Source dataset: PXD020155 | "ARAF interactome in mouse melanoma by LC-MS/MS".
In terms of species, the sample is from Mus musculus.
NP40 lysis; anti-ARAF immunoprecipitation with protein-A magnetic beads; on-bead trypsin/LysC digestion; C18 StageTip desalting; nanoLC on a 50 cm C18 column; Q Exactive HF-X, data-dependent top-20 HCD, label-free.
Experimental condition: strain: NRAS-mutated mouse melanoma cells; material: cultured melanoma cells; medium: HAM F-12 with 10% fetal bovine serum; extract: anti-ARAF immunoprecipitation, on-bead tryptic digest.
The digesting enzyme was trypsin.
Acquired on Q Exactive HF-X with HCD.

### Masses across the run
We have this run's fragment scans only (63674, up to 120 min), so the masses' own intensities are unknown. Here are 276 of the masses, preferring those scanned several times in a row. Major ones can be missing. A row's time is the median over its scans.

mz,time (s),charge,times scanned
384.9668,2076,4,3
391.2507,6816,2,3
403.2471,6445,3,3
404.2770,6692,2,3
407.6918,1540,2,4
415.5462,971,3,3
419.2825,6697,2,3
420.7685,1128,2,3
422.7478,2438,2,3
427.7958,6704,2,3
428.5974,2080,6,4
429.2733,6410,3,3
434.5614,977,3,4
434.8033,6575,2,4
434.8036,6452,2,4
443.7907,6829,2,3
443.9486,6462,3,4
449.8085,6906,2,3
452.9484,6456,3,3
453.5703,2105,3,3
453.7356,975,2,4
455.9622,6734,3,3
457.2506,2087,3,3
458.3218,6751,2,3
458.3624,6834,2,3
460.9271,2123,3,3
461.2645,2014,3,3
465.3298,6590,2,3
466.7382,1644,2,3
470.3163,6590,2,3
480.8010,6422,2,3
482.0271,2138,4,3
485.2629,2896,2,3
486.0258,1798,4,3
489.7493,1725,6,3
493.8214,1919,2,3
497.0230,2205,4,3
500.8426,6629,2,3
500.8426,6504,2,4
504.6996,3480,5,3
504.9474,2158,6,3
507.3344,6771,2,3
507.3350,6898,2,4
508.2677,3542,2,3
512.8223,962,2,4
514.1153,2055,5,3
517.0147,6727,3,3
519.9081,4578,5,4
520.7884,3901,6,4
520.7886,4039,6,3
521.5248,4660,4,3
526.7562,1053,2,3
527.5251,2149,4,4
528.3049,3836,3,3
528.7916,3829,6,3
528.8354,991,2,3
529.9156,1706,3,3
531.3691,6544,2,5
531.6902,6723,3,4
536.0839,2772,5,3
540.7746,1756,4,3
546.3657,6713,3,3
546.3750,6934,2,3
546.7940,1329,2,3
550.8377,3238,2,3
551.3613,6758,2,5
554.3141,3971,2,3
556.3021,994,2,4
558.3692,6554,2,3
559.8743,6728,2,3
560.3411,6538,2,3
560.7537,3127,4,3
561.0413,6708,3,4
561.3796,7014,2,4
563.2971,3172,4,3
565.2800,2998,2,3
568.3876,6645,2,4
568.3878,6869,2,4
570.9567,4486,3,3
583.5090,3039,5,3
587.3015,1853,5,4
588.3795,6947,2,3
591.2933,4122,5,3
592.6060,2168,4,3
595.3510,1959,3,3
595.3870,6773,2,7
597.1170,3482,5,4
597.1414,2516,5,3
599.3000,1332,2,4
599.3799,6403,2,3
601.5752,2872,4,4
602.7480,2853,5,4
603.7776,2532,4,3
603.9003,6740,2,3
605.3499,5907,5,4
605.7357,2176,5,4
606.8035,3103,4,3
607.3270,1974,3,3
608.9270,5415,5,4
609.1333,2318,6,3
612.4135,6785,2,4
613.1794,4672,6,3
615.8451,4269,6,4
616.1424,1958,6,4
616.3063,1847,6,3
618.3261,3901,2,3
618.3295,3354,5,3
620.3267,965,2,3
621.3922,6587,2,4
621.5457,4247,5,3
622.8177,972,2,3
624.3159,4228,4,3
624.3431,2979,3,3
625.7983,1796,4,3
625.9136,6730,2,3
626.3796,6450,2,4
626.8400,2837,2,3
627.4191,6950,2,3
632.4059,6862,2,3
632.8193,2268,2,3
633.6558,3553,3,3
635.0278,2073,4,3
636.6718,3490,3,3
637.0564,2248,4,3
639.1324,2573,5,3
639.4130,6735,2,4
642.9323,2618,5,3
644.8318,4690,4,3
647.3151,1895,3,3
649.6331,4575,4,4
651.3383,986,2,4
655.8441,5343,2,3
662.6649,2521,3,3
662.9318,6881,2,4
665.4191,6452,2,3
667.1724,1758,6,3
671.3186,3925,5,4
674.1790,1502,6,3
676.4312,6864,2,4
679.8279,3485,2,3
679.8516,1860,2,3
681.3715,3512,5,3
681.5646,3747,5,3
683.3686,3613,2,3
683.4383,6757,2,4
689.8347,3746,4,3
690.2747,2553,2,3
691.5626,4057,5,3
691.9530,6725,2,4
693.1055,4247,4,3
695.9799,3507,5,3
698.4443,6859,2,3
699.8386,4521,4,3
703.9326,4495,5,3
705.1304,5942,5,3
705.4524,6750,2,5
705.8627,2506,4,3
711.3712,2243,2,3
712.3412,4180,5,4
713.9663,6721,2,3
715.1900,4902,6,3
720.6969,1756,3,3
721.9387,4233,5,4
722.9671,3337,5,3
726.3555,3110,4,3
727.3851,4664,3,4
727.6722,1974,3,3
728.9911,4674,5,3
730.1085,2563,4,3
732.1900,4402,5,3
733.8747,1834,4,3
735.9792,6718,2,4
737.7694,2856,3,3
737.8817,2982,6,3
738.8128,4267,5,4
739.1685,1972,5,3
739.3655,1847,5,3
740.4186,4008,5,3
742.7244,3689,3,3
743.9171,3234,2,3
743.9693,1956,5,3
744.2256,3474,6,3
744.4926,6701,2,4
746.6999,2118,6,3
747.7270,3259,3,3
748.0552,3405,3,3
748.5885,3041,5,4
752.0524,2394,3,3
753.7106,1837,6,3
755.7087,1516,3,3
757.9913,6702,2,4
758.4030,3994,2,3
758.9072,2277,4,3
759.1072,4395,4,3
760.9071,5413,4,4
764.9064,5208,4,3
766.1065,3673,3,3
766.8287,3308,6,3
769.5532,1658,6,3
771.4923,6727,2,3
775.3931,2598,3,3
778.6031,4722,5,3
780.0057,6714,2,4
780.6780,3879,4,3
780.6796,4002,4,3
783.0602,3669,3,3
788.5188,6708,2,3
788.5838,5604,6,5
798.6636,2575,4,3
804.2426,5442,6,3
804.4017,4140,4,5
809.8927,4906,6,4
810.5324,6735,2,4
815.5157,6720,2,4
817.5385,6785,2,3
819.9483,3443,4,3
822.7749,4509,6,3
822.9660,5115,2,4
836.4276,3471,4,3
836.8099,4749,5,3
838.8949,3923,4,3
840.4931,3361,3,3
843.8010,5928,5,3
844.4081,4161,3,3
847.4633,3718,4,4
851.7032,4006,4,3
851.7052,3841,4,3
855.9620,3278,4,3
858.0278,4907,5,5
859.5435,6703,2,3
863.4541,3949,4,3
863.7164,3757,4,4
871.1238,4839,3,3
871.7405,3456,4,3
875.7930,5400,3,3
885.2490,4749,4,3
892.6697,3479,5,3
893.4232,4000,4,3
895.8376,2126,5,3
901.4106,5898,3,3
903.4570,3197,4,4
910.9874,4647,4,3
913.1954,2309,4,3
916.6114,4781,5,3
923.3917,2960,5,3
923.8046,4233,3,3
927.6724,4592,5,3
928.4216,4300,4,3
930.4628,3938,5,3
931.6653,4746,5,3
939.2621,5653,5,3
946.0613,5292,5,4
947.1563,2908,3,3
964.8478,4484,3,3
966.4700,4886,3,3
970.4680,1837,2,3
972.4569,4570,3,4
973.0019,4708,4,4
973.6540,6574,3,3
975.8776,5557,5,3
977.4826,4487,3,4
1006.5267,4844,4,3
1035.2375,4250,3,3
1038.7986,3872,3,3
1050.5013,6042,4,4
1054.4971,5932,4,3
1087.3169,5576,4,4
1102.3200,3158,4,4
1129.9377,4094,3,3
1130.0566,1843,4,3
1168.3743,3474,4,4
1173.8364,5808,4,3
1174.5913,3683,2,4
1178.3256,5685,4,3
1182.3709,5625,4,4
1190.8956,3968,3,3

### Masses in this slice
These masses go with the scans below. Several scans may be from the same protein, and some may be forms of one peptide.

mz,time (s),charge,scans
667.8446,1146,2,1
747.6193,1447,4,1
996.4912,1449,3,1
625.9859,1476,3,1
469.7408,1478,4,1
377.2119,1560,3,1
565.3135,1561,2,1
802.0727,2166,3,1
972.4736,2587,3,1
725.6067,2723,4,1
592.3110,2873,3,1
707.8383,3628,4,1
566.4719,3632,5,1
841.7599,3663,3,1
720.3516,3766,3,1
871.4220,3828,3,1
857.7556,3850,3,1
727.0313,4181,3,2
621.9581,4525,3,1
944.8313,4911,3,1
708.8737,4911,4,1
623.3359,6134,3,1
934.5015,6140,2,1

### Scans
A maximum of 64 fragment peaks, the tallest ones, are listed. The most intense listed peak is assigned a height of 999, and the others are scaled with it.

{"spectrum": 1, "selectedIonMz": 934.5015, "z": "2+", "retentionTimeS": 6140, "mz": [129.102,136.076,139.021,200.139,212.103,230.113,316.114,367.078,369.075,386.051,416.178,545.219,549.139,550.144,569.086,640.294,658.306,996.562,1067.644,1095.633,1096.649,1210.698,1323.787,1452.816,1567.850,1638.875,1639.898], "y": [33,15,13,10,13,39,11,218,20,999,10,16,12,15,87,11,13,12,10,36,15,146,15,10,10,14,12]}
Match: TQADELPACLLSAARLVP - high, 90%
Source protein: Serine/threonine-protein kinase A-Raf (Araf, P04627)
Peaks accounted for: 212.10 (b2-H2O), 230.11 (b2), 416.18 (b4), 545.22 (b5), 640.29 (b6-H2O), 658.31 (b6), 1095.63 (y11-H2O), 1210.70 (y12), 1323.79 (y13), 1452.82 (y14), 1567.85 (y15), 1638.88 (y16)

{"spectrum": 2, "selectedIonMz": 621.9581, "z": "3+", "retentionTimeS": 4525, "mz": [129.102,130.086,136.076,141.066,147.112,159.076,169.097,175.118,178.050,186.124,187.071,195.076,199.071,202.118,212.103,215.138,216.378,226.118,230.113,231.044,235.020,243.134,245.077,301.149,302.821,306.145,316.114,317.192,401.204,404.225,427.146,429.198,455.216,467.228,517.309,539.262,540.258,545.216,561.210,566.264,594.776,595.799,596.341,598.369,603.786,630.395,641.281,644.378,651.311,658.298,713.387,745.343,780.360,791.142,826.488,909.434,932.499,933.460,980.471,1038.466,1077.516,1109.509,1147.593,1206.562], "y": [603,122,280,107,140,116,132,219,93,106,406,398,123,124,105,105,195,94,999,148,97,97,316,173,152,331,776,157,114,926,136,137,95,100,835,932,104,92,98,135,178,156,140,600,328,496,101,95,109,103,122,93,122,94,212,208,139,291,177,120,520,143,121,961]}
Against scan 1, this peptide measures about 4.14 Da lighter. Shared peaks include that scan's b2, b5 and b6. Shifted by that mass: scan 1's y12 to 1206.56 (y9 here).
Match: TQADELPAC[+305.0682]LLSAAR - high, 90%
Source protein: Serine/threonine-protein kinase A-Raf (Araf, P04627)
Peaks accounted for: 175.12 (y1), 202.12 (a2), 212.10 (b2-H2O), 230.11 (b2), 301.15 (b3), 316.11 (int. ADE), 317.19 (y3), 404.23 (y4), 429.20 (int. ADEL), 455.22 (int. DELP), 517.31 (y5), 545.22 (b5), 594.78 (y9-H2O^2), 603.79 (y9^2), 630.40 (y6), 641.28 (b6-NH3), 651.31 (y10-H2O^2), 658.30 (b6), 1038.47 (y7), 1109.51 (y8), 1206.56 (y9)

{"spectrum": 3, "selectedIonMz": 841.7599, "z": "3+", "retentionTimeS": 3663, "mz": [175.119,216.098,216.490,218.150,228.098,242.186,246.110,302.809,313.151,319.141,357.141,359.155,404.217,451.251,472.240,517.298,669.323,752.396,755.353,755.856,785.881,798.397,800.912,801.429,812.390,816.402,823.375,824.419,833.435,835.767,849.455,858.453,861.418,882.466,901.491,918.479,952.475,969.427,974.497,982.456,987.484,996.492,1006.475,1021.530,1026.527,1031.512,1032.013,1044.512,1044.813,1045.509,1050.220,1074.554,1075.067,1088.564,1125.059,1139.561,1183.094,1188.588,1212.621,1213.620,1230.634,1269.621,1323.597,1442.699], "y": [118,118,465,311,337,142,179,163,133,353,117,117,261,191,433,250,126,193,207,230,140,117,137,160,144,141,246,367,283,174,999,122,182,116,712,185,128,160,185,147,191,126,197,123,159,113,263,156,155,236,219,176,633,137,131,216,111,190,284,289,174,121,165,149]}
Match: SASEPSLHRTQADELPACLLSAAR - high, 90%
Source protein: Serine/threonine-protein kinase A-Raf (Araf, P04627)
Peaks accounted for: 175.12 (y1), 228.10 (b3-H2O), 246.11 (b3), 357.14 (b4-H2O), 451.25 (y9^2), 755.35 (b14^2), 755.86 (b14^2 isotope), 901.49 (y9), 1026.53 (y19^2), 1075.07 (y20^2), 1139.56 (b22^2), 1183.09 (y22^2)

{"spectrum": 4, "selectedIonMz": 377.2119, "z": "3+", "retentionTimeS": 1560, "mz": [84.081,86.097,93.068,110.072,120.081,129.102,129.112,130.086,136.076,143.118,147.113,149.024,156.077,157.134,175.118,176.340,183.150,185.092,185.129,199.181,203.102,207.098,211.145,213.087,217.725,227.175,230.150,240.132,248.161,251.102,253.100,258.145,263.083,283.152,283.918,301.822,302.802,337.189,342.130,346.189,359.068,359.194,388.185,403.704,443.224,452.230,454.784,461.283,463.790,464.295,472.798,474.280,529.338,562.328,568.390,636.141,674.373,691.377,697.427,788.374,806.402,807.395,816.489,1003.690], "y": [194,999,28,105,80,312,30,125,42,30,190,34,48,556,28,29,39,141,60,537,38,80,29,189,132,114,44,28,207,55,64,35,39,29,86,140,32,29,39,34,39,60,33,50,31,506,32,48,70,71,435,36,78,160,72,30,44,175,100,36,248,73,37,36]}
Match: LLPDETGRTK - very high, 99%
Source protein: Coilin (Coil, Q5SU73)
Peaks accounted for: 84.08 (imm K-NH3), 86.10 (imm L/I), 129.10 (y1-H2O), 129.11 (imm R), 130.09 (y1-NH3), 147.11 (y1), 183.15 (int. LP-CO), 185.09 (int. PD-CO), 199.18 (a2), 211.15 (int. LP), 213.09 (int. PD), 227.18 (b2), 230.15 (y2-H2O), 248.16 (y2), 301.82 (y8^3), 337.19 (y6-H2O^2), 342.13 (int. PDE), 346.19 (y6^2), 403.70 (y7^2), 443.22 (y8-H2O^2), 452.23 (y8^2), 461.28 (y4), 562.33 (y5), 691.38 (y6), 806.40 (y7)

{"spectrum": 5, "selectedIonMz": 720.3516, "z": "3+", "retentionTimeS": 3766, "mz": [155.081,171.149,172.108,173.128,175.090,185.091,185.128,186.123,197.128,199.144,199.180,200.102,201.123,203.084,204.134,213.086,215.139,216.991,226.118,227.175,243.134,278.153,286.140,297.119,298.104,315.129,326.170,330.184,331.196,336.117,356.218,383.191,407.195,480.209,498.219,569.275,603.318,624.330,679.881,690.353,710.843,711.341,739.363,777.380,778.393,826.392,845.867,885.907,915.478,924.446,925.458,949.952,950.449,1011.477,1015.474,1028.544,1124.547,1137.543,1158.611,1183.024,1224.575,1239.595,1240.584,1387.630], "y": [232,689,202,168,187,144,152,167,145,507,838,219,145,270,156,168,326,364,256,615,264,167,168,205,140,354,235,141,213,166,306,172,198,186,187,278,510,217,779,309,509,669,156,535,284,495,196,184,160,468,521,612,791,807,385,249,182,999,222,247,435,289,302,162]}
Match: LLELTSDYSPDVSDYKEGK - very high, 99%
Source protein: Coilin (Coil, Q5SU73)
Peaks accounted for: 186.12 (y2-H2O), 199.18 (a2), 204.13 (y2), 227.18 (b2), 356.22 (b3), 407.20 (int. DYK), 569.28 (y10^2), 624.33 (y5), 739.36 (y6), 826.39 (y7), 925.46 (y8), 1137.54 (y10), 1224.58 (y11), 1387.63 (y12)

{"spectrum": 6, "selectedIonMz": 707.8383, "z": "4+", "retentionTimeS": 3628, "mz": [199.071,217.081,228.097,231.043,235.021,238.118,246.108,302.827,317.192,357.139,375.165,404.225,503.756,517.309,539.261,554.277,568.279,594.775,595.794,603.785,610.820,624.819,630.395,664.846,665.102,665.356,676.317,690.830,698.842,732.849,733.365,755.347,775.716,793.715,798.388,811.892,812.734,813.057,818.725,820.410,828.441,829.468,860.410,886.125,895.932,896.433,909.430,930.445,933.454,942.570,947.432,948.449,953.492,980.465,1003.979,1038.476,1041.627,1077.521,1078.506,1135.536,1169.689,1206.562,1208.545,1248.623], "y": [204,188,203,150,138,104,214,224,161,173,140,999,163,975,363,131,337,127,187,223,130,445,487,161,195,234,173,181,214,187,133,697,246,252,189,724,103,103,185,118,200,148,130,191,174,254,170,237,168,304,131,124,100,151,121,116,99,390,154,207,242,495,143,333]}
Compared with scan 3, the neutral mass is about 305.07 Da heavier. The peaks in common include that scan's b3 and b14^2. Shifted by that mass, divided by the ion's charge: scan 3's y9 to 1206.56, y9^2 to 603.79.
Match: SASEPSLHRTQADELPAC[+305.0682]LLSAAR - high, 90%
Source protein: Serine/threonine-protein kinase A-Raf (Araf, P04627)
Peaks accounted for: 199.07 (int. SE-H2O), 217.08 (int. SE), 228.10 (b3-H2O), 246.11 (b3), 317.19 (y3), 357.14 (b4-H2O), 404.23 (y4), 517.31 (y5), 594.78 (y9-H2O^2), 603.79 (y9^2), 630.40 (y6), 690.83 (b13^2), 755.35 (b14^2), 811.89 (b15^2), 818.73 (y20^3), 860.41 (b16^2), 895.93 (b17^2), 896.43 (b17^2 isotope), 948.45 (b9-NH3), 1038.48 (y7), 1135.54 (y18^2), 1206.56 (y9)

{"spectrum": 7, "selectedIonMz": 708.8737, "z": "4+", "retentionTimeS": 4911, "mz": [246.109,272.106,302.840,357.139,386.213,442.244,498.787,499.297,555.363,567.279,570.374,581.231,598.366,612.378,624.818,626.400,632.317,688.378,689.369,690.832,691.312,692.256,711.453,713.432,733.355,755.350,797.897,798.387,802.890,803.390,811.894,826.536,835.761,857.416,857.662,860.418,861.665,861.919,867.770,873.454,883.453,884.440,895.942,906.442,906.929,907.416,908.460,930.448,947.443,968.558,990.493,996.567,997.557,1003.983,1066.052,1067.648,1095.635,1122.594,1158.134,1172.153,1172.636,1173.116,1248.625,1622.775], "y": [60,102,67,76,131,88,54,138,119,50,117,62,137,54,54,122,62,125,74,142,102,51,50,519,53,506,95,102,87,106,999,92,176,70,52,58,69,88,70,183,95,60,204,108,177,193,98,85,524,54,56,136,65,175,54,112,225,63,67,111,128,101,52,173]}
Against scan 6, this peptide measures about 4.14 Da heavier. Recurring here: scan 6's b3, b13^2, b14^2, b15^2, b16^2 and b17^2.
Match: SASEPSLHRTQADELPACLLSAARLVP - very high, 99%
Source protein: Serine/threonine-protein kinase A-Raf (Araf, P04627)
Peaks accounted for: 246.11 (b3), 272.11 (int. PAC), 357.14 (b4-H2O), 386.21 (int. RTQ), 555.36 (y5), 626.40 (y6), 690.83 (b13^2), 713.43 (y7), 755.35 (b14^2), 802.89 (b15-H2O^2), 803.39 (b15-NH3^2), 811.89 (b15^2), 835.76 (b24^3), 860.42 (b16^2), 873.45 (b25^3), 895.94 (b17^2), 947.44 (b18^2), 1003.98 (b19^2), 1095.64 (y11-H2O), 1172.64 (y22-NH3^2), 1622.78 (b15)

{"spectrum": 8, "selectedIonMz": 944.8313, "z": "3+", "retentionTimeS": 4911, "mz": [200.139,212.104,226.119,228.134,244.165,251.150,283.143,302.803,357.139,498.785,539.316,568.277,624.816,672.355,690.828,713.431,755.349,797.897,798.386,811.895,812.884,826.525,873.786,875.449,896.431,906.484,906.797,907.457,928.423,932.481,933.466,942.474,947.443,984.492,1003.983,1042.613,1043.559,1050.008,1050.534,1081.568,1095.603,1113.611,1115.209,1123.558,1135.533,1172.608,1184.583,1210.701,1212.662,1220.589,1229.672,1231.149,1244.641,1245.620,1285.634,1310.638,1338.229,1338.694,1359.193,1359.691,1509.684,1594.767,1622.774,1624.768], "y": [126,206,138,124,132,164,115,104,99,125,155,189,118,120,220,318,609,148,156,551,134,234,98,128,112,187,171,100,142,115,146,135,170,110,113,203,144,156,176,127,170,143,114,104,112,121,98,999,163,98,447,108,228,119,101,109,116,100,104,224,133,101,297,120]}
Same neutral mass as scan 7, at another charge and at about the same time. Recurring here: scan 7's b13^2, b14^2, b15, b15^2, b18^2, b19^2 and y7.
Match: SASEPSLHRTQADELPACLLSAARLVP - high, 90%
Source protein: Serine/threonine-protein kinase A-Raf (Araf, P04627)
Peaks accounted for: 251.15 (int. LH), 357.14 (b4-H2O), 690.83 (b13^2), 713.43 (y7), 755.35 (b14^2), 811.90 (b15^2), 826.53 (y8), 875.45 (y17-NH3^2), 947.44 (b18^2), 1003.98 (b19^2), 1042.61 (y10), 1172.61 (y22-NH3^2), 1210.70 (y12), 1229.67 (y23^2), 1359.19 (b26^2), 1359.69 (b26^2 isotope), 1509.68 (b14), 1622.77 (b15)

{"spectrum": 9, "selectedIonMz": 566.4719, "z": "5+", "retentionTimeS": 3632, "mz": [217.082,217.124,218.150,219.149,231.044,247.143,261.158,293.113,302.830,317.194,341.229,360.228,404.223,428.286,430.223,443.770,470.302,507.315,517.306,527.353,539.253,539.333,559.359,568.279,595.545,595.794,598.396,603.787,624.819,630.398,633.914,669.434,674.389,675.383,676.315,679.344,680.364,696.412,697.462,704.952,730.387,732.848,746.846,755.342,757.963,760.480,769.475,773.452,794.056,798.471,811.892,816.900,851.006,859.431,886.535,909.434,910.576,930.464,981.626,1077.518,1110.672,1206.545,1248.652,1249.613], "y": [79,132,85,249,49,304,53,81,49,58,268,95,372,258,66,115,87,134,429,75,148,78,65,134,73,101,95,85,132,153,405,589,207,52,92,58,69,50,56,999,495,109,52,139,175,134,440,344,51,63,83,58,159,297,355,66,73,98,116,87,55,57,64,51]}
Match: SASEPSLHRTQADELPAC[+305.0682]LLSAAR - low, 40%; or none of these - low, 60%
Source protein: Serine/threonine-protein kinase A-Raf (Araf, P04627), if the peptide is right
Peaks accounted for: 317.19 (y3), 404.22 (y4), 517.31 (y5), 603.79 (y9^2), 630.40 (y6), 746.85 (b14-NH3^2), 755.34 (b14^2), 811.89 (b15^2), 1206.55 (y9)

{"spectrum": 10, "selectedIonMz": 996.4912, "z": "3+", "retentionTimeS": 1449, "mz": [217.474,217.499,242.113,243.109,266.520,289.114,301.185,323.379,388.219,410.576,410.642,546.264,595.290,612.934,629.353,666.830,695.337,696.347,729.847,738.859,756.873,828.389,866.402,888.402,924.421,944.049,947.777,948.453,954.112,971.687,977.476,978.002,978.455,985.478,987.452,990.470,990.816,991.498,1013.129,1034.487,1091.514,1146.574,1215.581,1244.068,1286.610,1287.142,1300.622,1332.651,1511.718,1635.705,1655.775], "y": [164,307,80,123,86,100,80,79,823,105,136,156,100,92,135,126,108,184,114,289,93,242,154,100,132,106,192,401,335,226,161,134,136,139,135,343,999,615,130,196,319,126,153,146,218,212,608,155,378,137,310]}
Match: GPSGERGAPGPAGP[+15.9949]KGSP[+15.9949]GEAGRP[+15.9949]GEAGLP[+15.9949]GAK - low, 40%; or none of these - low, 60%
Source protein: Collagen alpha-1(I) chain (Col1a1, P11087), if the peptide is right
Peaks accounted for: 242.11 (b3), 388.22 (y4), 546.26 (b13^2), 629.35 (y7), 666.83 (b15^2), 695.34 (b16^2), 729.85 (b17-H2O^2), 738.86 (b17^2), 828.39 (y18^2), 866.40 (b10), 888.40 (b20^2), 977.48 (y21^2), 990.47 (precursor-H2O^3), 990.82 (precursor-NH3^3), 1034.49 (b12), 1091.51 (b13), 1215.58 (b27^2), 1244.07 (b28^2), 1300.62 (b29^2), 1332.65 (b15), 1511.72 (y16), 1655.78 (y18)

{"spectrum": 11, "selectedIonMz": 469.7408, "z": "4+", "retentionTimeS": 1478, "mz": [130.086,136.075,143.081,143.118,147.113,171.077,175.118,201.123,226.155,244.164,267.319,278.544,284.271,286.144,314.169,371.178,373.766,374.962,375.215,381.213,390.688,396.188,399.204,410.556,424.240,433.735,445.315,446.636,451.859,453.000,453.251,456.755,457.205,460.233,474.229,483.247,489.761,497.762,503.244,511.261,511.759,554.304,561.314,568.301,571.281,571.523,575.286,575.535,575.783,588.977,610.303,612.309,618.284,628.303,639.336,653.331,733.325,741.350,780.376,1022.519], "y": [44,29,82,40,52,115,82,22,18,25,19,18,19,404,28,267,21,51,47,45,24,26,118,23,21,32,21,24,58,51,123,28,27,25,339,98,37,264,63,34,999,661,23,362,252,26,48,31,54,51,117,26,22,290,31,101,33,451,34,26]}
Match: RGARGEPGPSGLP[+15.9949]GPP[+15.9949]GER - low, 40%; or none of these - low, 60%
Source protein: Collagen alpha-1(I) chain (Col1a1, P11087), if the peptide is right
Peaks accounted for: 143.08 (int. P[+15.9949]G-CO), 171.08 (int. P[+15.9949]G), 175.12 (y1), 286.14 (y5^2), 314.17 (b6^2), 371.18 (y7^2), 381.21 (int. LP[+15.9949]GP), 396.19 (int. PGPSG), 424.24 (b4-NH3), 457.21 (y4-NH3), 474.23 (y4), 483.25 (b10^2), 503.24 (b11-NH3^2), 511.76 (b11^2), 568.30 (b12^2), 571.28 (y5), 610.30 (b6-NH3), 628.30 (y6), 653.33 (b14^2), 741.35 (y7)

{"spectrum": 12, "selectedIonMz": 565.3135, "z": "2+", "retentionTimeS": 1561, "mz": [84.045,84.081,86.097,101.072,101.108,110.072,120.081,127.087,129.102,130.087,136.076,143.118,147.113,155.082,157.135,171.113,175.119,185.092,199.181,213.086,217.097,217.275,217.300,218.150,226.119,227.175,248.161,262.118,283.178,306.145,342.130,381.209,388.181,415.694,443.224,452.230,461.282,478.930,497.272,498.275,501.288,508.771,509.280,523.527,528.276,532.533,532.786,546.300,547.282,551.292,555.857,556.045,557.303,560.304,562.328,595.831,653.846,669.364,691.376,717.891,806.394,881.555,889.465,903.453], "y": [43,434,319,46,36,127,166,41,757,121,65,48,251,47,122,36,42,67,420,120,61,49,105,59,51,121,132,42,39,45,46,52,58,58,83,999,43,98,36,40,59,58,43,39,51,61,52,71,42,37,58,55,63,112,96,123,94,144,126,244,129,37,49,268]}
Same neutral mass as scan 4, in a different charge state and at about the same time. Shared peaks include scan 4's b2, y1, y2, y4, y5, y6, y7 and y8^2.
Match: LLPDETGRTK - very high, 99%
Source protein: Coilin (Coil, Q5SU73)
Peaks accounted for: 84.05 (imm E-H2O), 84.08 (imm K-NH3), 86.10 (imm L/I), 101.11 (imm K), 129.10 (y1-H2O), 130.09 (y1-NH3), 147.11 (y1), 185.09 (int. PD-CO), 199.18 (a2), 213.09 (int. PD), 227.18 (b2), 248.16 (y2), 342.13 (int. PDE), 443.22 (y8-H2O^2), 452.23 (y8^2), 461.28 (y4), 508.77 (y9^2), 562.33 (y5), 691.38 (y6), 806.39 (y7), 903.45 (y8)

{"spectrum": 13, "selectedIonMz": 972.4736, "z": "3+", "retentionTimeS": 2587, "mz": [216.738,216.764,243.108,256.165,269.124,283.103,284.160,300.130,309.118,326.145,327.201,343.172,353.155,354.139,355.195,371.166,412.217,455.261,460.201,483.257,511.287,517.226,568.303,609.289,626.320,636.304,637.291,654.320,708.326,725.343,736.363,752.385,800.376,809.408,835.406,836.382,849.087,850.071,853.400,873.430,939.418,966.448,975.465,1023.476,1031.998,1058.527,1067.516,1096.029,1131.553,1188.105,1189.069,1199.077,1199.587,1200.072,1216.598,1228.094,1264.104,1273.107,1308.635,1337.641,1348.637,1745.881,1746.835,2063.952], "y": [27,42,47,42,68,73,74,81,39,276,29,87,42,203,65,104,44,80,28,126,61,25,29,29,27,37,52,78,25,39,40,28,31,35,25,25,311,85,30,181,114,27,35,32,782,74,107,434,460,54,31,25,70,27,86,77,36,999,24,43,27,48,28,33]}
Match: GANGAP[+15.9949]GIAGAP[+15.9949]GFP[+15.9949]GARGP[+15.9949]SGPQGPSGPP[+15.9949]GPK - very low, 35%; or GANGAP[+15.9949]GIAGAP[+15.9949]GFP[+15.9949]GARGPSGP[+15.9949]QGPSGPP[+15.9949]GPK - very low, 35%; or none of these - very low, 30%
Source protein: Collagen alpha-1(I) chain (Col1a1, P11087), if the peptide is right
Peaks accounted for (first sequence): 243.11 (b3), 283.10 (b4-NH3), 284.16 (y3-NH3), 300.13 (b4), 343.17 (a5), 353.16 (b5-H2O), 354.14 (b5-NH3), 355.20 (int. AP[+15.9949]GI), 371.17 (b5), 412.22 (int. P[+15.9949]GIAG), 483.26 (int. P[+15.9949]GIAGA), 511.29 (y5), 568.30 (y6), 626.32 (a8), 636.30 (b8-H2O), 637.29 (b8-NH3), 654.32 (b8), 708.33 (b9-NH3), 725.34 (b9), 752.39 (y8), 809.41 (y9), 835.41 (b11-H2O), 836.38 (b11-NH3), 853.40 (b11), 873.43 (y19^2), 966.45 (b12), 975.47 (y21^2), 1023.48 (b13), 1032.00 (y22^2), 1058.53 (y23-H2O^2), 1067.52 (y23^2), 1096.03 (y24^2), 1131.55 (y25^2), 1188.11 (y26^2), 1216.60 (y27^2), 1264.10 (y28-H2O^2), 1273.11 (y28^2), 1308.64 (y29^2), 1348.64 (y15), 1745.88 (y19)

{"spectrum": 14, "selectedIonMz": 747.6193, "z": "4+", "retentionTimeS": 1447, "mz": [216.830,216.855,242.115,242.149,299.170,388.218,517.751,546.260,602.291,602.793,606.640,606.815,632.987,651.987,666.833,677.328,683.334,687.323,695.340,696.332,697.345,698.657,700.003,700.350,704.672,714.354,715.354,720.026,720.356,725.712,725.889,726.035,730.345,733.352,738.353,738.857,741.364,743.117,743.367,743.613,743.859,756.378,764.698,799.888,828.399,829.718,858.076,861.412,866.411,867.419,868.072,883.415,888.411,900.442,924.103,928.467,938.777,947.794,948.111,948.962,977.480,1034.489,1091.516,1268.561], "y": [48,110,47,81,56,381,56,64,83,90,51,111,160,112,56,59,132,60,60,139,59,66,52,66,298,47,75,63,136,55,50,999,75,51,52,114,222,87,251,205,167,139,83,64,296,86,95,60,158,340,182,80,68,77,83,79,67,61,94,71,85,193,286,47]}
Match: GPSGERGAPGPAGP[+15.9949]KGSP[+15.9949]GEAGRP[+15.9949]GEAGLP[+15.9949]GAK - very low, 35%; or none of these - moderate, 65%
Source protein: Collagen alpha-1(I) chain (Col1a1, P11087), if the peptide is right
Peaks accounted for: 242.12 (b3), 242.15 (int. P[+15.9949]K), 299.17 (int. GP[+15.9949]K), 388.22 (y4), 517.75 (b12^2), 546.26 (b13^2), 602.79 (b14^2), 606.82 (y13^2), 632.99 (y20^3), 651.99 (y21^3), 666.83 (b15^2), 687.32 (b23^3), 695.34 (b16^2), 730.35 (b17-NH3^2), 738.86 (b17^2), 741.36 (y8-NH3), 743.12 (precursor-H2O^4), 743.37 (precursor-NH3^4), 743.61 (precursor-NH3^4 isotope), 743.86 (precursor-NH3^4 2nd isotope), 756.38 (y16^2), 799.89 (y17^2), 828.40 (y18^2), 829.72 (b28^3), 866.41 (b10), 867.42 (b29^3), 888.41 (b20^2), 924.10 (b31^3), 928.47 (y10), 947.79 (b32^3), 948.96 (y20^2), 977.48 (y21^2), 1034.49 (b12), 1091.52 (b13)

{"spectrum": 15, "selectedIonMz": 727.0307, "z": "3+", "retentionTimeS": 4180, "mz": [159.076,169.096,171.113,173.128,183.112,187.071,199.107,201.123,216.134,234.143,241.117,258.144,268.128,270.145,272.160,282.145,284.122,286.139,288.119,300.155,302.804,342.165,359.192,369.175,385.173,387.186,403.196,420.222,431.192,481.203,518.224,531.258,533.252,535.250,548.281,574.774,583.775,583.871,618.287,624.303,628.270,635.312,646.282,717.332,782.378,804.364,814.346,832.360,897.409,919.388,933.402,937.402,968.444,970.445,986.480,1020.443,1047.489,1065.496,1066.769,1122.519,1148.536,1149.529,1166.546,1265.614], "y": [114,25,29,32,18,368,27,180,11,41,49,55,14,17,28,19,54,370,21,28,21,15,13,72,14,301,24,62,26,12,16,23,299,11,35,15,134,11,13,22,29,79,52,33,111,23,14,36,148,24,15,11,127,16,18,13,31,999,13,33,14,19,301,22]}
Match: no reliable match

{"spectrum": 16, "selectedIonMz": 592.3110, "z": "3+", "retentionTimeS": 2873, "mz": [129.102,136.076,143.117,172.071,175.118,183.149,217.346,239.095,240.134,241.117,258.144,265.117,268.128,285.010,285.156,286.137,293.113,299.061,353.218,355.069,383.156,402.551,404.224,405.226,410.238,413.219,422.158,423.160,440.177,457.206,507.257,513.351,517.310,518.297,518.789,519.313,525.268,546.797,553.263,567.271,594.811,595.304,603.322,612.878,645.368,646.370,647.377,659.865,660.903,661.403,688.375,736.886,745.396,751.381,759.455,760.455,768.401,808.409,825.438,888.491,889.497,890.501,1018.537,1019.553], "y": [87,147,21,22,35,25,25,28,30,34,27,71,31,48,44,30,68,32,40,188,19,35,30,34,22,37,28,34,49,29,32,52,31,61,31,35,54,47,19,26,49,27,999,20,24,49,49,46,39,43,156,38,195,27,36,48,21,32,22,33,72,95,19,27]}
Match: DGLNGLP[+15.9949]GPIGP[+15.9949]P[+15.9949]GPRGR - very low, 35%; or DGLNGLP[+15.9949]GPIGPP[+15.9949]GP[+15.9949]RGR - very low, 35%; or none of these - very low, 30%
Source protein: Collagen alpha-1(I) chain (Col1a1, P11087), if the peptide is right
Peaks accounted for (first sequence): 172.07 (int. NG), 175.12 (y1), 258.14 (a3), 268.13 (b3-H2O), 285.16 (int. GLN), 286.14 (b3), 383.16 (b4-NH3), 413.22 (y8^2), 440.18 (b5-NH3), 457.21 (b5), 546.80 (y11^2), 553.26 (b6-NH3), 594.81 (y12-NH3^2), 603.32 (y12^2), 659.87 (y13^2), 688.38 (y14^2), 736.89 (y15-NH3^2), 745.40 (y15^2), 751.38 (y7-NH3), 768.40 (y7), 808.41 (y8-NH3), 825.44 (y8), 1018.54 (y10-NH3)

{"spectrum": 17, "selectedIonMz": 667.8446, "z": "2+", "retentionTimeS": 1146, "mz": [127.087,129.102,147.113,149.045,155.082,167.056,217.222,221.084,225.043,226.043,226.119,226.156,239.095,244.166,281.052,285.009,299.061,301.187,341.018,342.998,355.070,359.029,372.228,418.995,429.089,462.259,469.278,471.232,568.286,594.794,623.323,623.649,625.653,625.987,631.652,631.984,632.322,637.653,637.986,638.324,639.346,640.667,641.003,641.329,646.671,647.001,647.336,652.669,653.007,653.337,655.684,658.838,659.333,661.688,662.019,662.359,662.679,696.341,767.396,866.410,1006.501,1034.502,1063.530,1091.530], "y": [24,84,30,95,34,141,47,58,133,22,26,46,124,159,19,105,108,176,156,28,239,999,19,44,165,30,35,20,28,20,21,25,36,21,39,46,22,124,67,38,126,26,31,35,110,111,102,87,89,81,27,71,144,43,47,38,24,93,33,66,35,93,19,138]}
Match: GPSGERGAPGPAGPK - very high, 99%
Source protein: Collagen alpha-1(I) chain (Col1a1, P11087)
Peaks accounted for: 127.09 (a2), 129.10 (y1-H2O), 147.11 (y1), 155.08 (b2), 226.12 (int. GAP), 226.16 (y2-H2O), 244.17 (y2), 301.19 (y3), 372.23 (y4), 469.28 (y5), 594.79 (b14^2), 639.35 (y14^2), 658.84 (precursor-H2O^2), 659.33 (precursor-NH3^2), 866.41 (b10), 1034.50 (b12), 1063.53 (a13), 1091.53 (b13)

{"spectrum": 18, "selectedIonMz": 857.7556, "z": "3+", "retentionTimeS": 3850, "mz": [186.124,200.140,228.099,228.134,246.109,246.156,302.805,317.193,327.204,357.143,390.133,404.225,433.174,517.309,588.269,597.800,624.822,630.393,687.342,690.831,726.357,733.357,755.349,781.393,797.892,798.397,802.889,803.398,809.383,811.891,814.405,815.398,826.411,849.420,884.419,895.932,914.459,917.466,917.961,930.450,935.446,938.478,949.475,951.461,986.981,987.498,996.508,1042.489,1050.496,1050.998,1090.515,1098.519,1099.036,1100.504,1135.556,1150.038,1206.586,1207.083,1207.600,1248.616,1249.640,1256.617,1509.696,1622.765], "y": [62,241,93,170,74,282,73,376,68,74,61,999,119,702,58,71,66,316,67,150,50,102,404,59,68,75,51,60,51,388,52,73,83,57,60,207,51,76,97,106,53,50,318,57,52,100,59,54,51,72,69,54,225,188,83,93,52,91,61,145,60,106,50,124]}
Compared with scan 3, this peptide measures about 47.99 Da heavier. Recurring here: scan 3's b3 and b14^2. Shifted by that mass, divided by the ion's charge: scan 3's y9 to 949.48, y20^2 to 1099.04, y22^2 to 1207.08.
Match: SASEPSLHRTQADELPAC[+47.9847]LLSAAR - high, 90%
Source protein: Serine/threonine-protein kinase A-Raf (Araf, P04627)
Peaks accounted for: 228.10 (b3-H2O), 246.11 (b3), 246.16 (y2), 317.19 (y3), 357.14 (b4-H2O), 404.23 (y4), 433.17 (int. LPAC[+47.9847]), 517.31 (y5), 597.80 (b11^2), 630.39 (y6), 690.83 (b13^2), 755.35 (b14^2), 781.39 (y7), 802.89 (b15-H2O^2), 803.40 (b15-H2O^2 isotope), 809.38 (b8), 811.89 (b15^2), 895.93 (b17^2), 949.48 (y9), 1099.04 (y20^2), 1207.08 (y22^2), 1509.70 (b14), 1622.77 (b15)

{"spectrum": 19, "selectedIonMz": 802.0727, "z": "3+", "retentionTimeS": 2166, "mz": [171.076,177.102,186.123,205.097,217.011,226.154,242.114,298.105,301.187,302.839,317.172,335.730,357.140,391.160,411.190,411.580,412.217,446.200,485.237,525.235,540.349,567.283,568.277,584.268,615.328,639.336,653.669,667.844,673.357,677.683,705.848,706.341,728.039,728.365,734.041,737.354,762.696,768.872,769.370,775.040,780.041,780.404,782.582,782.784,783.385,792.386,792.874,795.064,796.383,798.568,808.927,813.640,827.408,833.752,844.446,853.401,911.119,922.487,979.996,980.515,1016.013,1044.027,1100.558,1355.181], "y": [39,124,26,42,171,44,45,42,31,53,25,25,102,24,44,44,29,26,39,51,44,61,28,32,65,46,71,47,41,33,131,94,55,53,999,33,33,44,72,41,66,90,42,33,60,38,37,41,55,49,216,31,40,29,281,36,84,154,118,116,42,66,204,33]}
Match: GFP[+15.9949]GADGVAGPKGPSGERGAPGPAGPK - low, 40%; or none of these - low, 60%
Source protein: Collagen alpha-1(I) chain (Col1a1, P11087), if the peptide is right
Peaks accounted for: 177.10 (a2), 205.10 (b2), 226.15 (y2-H2O), 242.11 (int. P[+15.9949]GA), 301.19 (y3), 357.14 (int. P[+15.9949]GAD), 446.20 (b5), 639.34 (y14^2), 667.84 (y15^2), 734.04 (y25^3), 780.40 (y17^2), 796.38 (precursor-NH3^3), 808.93 (y18^2), 827.41 (b18^2), 844.45 (y19^2), 922.49 (y21^2), 980.00 (y22^2), 1044.03 (y24^2), 1100.56 (y25^2)

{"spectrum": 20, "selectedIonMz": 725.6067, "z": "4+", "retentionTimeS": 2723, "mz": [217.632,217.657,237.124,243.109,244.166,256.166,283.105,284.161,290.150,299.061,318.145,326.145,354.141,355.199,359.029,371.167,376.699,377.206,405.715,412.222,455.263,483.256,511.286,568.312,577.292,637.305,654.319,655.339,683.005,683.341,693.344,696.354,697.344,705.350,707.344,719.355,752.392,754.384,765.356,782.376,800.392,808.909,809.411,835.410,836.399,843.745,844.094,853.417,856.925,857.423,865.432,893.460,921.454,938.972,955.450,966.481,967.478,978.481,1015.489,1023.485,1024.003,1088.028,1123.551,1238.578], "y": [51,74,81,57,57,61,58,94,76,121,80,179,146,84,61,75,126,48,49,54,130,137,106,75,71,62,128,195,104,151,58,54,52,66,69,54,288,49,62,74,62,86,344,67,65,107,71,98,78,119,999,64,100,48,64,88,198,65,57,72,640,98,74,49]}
Match: GANGAP[+15.9949]GIAGAP[+15.9949]GFP[+15.9949]GARGPSGPQGPSGPP[+15.9949]GPK - moderate, 70%; or none of these - very low, 30%
Source protein: Collagen alpha-1(I) chain (Col1a1, P11087), if the peptide is right
Peaks accounted for: 243.11 (b3), 244.17 (y2), 283.11 (b4-NH3), 284.16 (y3-NH3), 318.15 (int. P[+15.9949]GF), 354.14 (b5-NH3), 355.20 (int. AP[+15.9949]GI), 371.17 (b5), 376.70 (y8^2), 483.26 (int. P[+15.9949]GIAGA), 511.29 (y5), 568.31 (y6), 577.29 (y19^3), 654.32 (b8), 655.34 (y7), 683.01 (y22^3), 683.34 (y22^3 isotope), 707.34 (b9-H2O), 752.39 (y8), 754.38 (a10), 765.36 (b10-NH3), 782.38 (b10), 800.39 (y18-NH3^2), 808.91 (y18^2), 809.41 (y9), 835.41 (b11-H2O), 843.75 (y28^3), 853.42 (b11), 856.93 (y19-NH3^2), 857.42 (y19-NH3^2 isotope), 865.43 (y19^2), 938.97 (y20^2), 967.48 (y21^2), 1015.49 (y22-NH3^2), 1023.49 (b13), 1024.00 (y22^2), 1088.03 (y24^2), 1123.55 (y25^2)

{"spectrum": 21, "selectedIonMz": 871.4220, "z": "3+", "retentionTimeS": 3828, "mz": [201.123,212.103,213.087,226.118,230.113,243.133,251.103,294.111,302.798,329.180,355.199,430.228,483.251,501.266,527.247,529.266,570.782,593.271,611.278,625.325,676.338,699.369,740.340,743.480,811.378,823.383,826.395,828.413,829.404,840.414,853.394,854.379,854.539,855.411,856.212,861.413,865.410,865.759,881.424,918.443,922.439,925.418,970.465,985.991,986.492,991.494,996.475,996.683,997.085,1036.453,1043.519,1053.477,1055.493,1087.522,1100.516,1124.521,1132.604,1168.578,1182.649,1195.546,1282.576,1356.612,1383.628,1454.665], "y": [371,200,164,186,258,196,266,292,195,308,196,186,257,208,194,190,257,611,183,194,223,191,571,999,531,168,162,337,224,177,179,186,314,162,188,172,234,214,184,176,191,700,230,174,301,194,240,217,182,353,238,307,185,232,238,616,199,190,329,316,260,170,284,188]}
Match: TVQTAAANAASTAATSAAQNAFKGNQM[+15.9949] - high, 90%
Source protein: Secretory carrier-associated membrane protein 1 (Scamp1, Q8K021)
Peaks accounted for: 201.12 (b2), 230.11 (y2-CH4SO), 294.11 (y2), 329.18 (b3), 430.23 (b4), 483.25 (b5-H2O), 501.27 (b5), 527.25 (y9^2), 593.27 (y5), 625.33 (b7-H2O), 676.34 (y6-CH4SO), 740.34 (y6), 811.38 (y7), 828.41 (b9), 865.41 (precursor-H2O^3), 925.42 (y8), 986.49 (b11), 1036.45 (y9-NH3), 1053.48 (y9), 1087.52 (b12), 1124.52 (y10), 1195.55 (y11), 1282.58 (y12), 1383.63 (y13), 1454.67 (y14)

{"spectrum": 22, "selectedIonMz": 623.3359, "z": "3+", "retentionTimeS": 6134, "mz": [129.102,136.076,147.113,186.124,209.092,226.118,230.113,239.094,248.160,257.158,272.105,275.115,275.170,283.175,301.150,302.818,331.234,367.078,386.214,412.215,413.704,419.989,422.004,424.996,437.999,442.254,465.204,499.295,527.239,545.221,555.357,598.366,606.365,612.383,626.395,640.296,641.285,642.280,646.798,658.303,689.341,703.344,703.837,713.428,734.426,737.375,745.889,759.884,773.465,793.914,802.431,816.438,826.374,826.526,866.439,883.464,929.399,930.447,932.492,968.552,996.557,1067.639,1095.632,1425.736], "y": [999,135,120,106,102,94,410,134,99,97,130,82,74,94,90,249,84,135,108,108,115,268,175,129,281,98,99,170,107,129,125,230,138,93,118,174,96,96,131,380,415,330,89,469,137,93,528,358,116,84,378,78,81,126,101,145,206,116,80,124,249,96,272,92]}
The same neutral mass as scan 1, at another charge and at about the same time. Shared peaks include that scan's b2, b5 and b6.
Match: TQADELPACLLSAARLVP - very high, 99%
Source protein: Serine/threonine-protein kinase A-Raf (Araf, P04627)
Peaks accounted for: 230.11 (b2), 272.11 (int. PAC), 301.15 (b3), 386.21 (int. SAAR), 545.22 (b5), 555.36 (y5), 626.40 (y6), 640.30 (b6-H2O), 641.29 (b6-NH3), 658.30 (b6), 713.43 (y7), 826.53 (y8), 929.40 (b9), 1095.63 (y11-H2O)

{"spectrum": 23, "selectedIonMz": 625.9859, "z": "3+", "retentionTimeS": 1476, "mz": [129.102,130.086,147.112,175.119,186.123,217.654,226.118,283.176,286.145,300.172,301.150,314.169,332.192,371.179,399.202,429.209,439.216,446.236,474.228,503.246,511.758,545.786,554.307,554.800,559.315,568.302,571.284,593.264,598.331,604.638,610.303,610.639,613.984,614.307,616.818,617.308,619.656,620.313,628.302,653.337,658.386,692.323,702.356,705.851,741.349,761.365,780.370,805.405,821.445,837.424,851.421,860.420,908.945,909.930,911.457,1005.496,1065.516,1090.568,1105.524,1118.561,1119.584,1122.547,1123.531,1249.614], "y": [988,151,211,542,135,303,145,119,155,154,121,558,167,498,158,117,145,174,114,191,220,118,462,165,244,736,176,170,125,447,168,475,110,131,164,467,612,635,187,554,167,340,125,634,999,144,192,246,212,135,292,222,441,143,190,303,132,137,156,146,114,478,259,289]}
Match: RGARGEPGPSGLP[+15.9949]GPP[+15.9949]GER - moderate, 70%; or none of these - very low, 30%
Source protein: Collagen alpha-1(I) chain (Col1a1, P11087), if the peptide is right
Peaks accounted for: 175.12 (y1), 286.15 (y5^2), 314.17 (b6^2), 371.18 (y7^2), 474.23 (y4), 503.25 (b11-NH3^2), 511.76 (b11^2), 568.30 (b12^2), 571.28 (y5), 610.30 (b6-NH3), 620.31 (precursor-NH3^3), 628.30 (y6), 653.34 (b14^2), 741.35 (y7), 851.42 (b18^2), 860.42 (y18^2), 911.46 (y9), 1005.50 (b11-NH3), 1118.56 (b12-NH3), 1249.61 (y13)

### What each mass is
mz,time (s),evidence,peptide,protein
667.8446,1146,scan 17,GPSGERGAPGPAGPK,Col1a1
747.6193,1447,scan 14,GPSGERGAPGPAGP[+15.9949]KGSP[+15.9949]GEAGRP[+15.9949]GEAGLP[+15.9949]GAK (only a guess),"Col1a1, if the peptide is right"
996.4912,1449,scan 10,GPSGERGAPGPAGP[+15.9949]KGSP[+15.9949]GEAGRP[+15.9949]GEAGLP[+15.9949]GAK (only a guess),"Col1a1, if the peptide is right"
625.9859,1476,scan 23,RGARGEPGPSGLP[+15.9949]GPP[+15.9949]GER (uncertain),"Col1a1, if the peptide is right"
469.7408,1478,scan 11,RGARGEPGPSGLP[+15.9949]GPP[+15.9949]GER (only a guess),"Col1a1, if the peptide is right"
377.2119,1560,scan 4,LLPDETGRTK,Coil
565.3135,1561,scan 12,LLPDETGRTK,Coil
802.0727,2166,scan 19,GFP[+15.9949]GADGVAGPKGPSGERGAPGPAGPK (only a guess),"Col1a1, if the peptide is right"
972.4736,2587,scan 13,GANGAP[+15.9949]GIAGAP[+15.9949]GFP[+15.9949]GARGP[+15.9949]SGPQGPSGPP[+15.9949]GPK (only a guess),"Col1a1, if the peptide is right"
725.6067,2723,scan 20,GANGAP[+15.9949]GIAGAP[+15.9949]GFP[+15.9949]GARGPSGPQGPSGPP[+15.9949]GPK (uncertain),"Col1a1, if the peptide is right"
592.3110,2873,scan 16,DGLNGLP[+15.9949]GPIGP[+15.9949]P[+15.9949]GPRGR (only a guess),"Col1a1, if the peptide is right"
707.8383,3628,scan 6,SASEPSLHRTQADELPAC[+305.0682]LLSAAR,Araf
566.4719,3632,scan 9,SASEPSLHRTQADELPAC[+305.0682]LLSAAR (only a guess),"Araf, if the peptide is right"
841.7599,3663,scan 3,SASEPSLHRTQADELPACLLSAAR,Araf
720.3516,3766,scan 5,LLELTSDYSPDVSDYKEGK,Coil
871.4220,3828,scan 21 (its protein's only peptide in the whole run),TVQTAAANAASTAATSAAQNAFKGNQM[+15.9949],Scamp1 (rests on one peptide)
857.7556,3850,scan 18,SASEPSLHRTQADELPAC[+47.9847]LLSAAR,Araf
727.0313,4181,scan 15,not assigned,-
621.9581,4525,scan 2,TQADELPAC[+305.0682]LLSAAR,Araf
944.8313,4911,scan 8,SASEPSLHRTQADELPACLLSAARLVP,Araf
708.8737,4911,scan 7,SASEPSLHRTQADELPACLLSAARLVP,Araf
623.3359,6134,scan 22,TQADELPACLLSAARLVP,Araf
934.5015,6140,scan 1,TQADELPACLLSAARLVP,Araf

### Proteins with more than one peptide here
- Scans 1, 2, 3, 6, 7, 8, 18 and 22: 4 peptides of Serine/threonine-protein kinase A-Raf (Araf, P04627). These scans cover residues 578-604 of its 604 residues. Scan 9 may belong here too.
- Scans 4, 5 and 12: 2 peptides of Coilin (Coil, Q5SU73). These scans cover residues 152-161 and 478-496 of its 570 residues.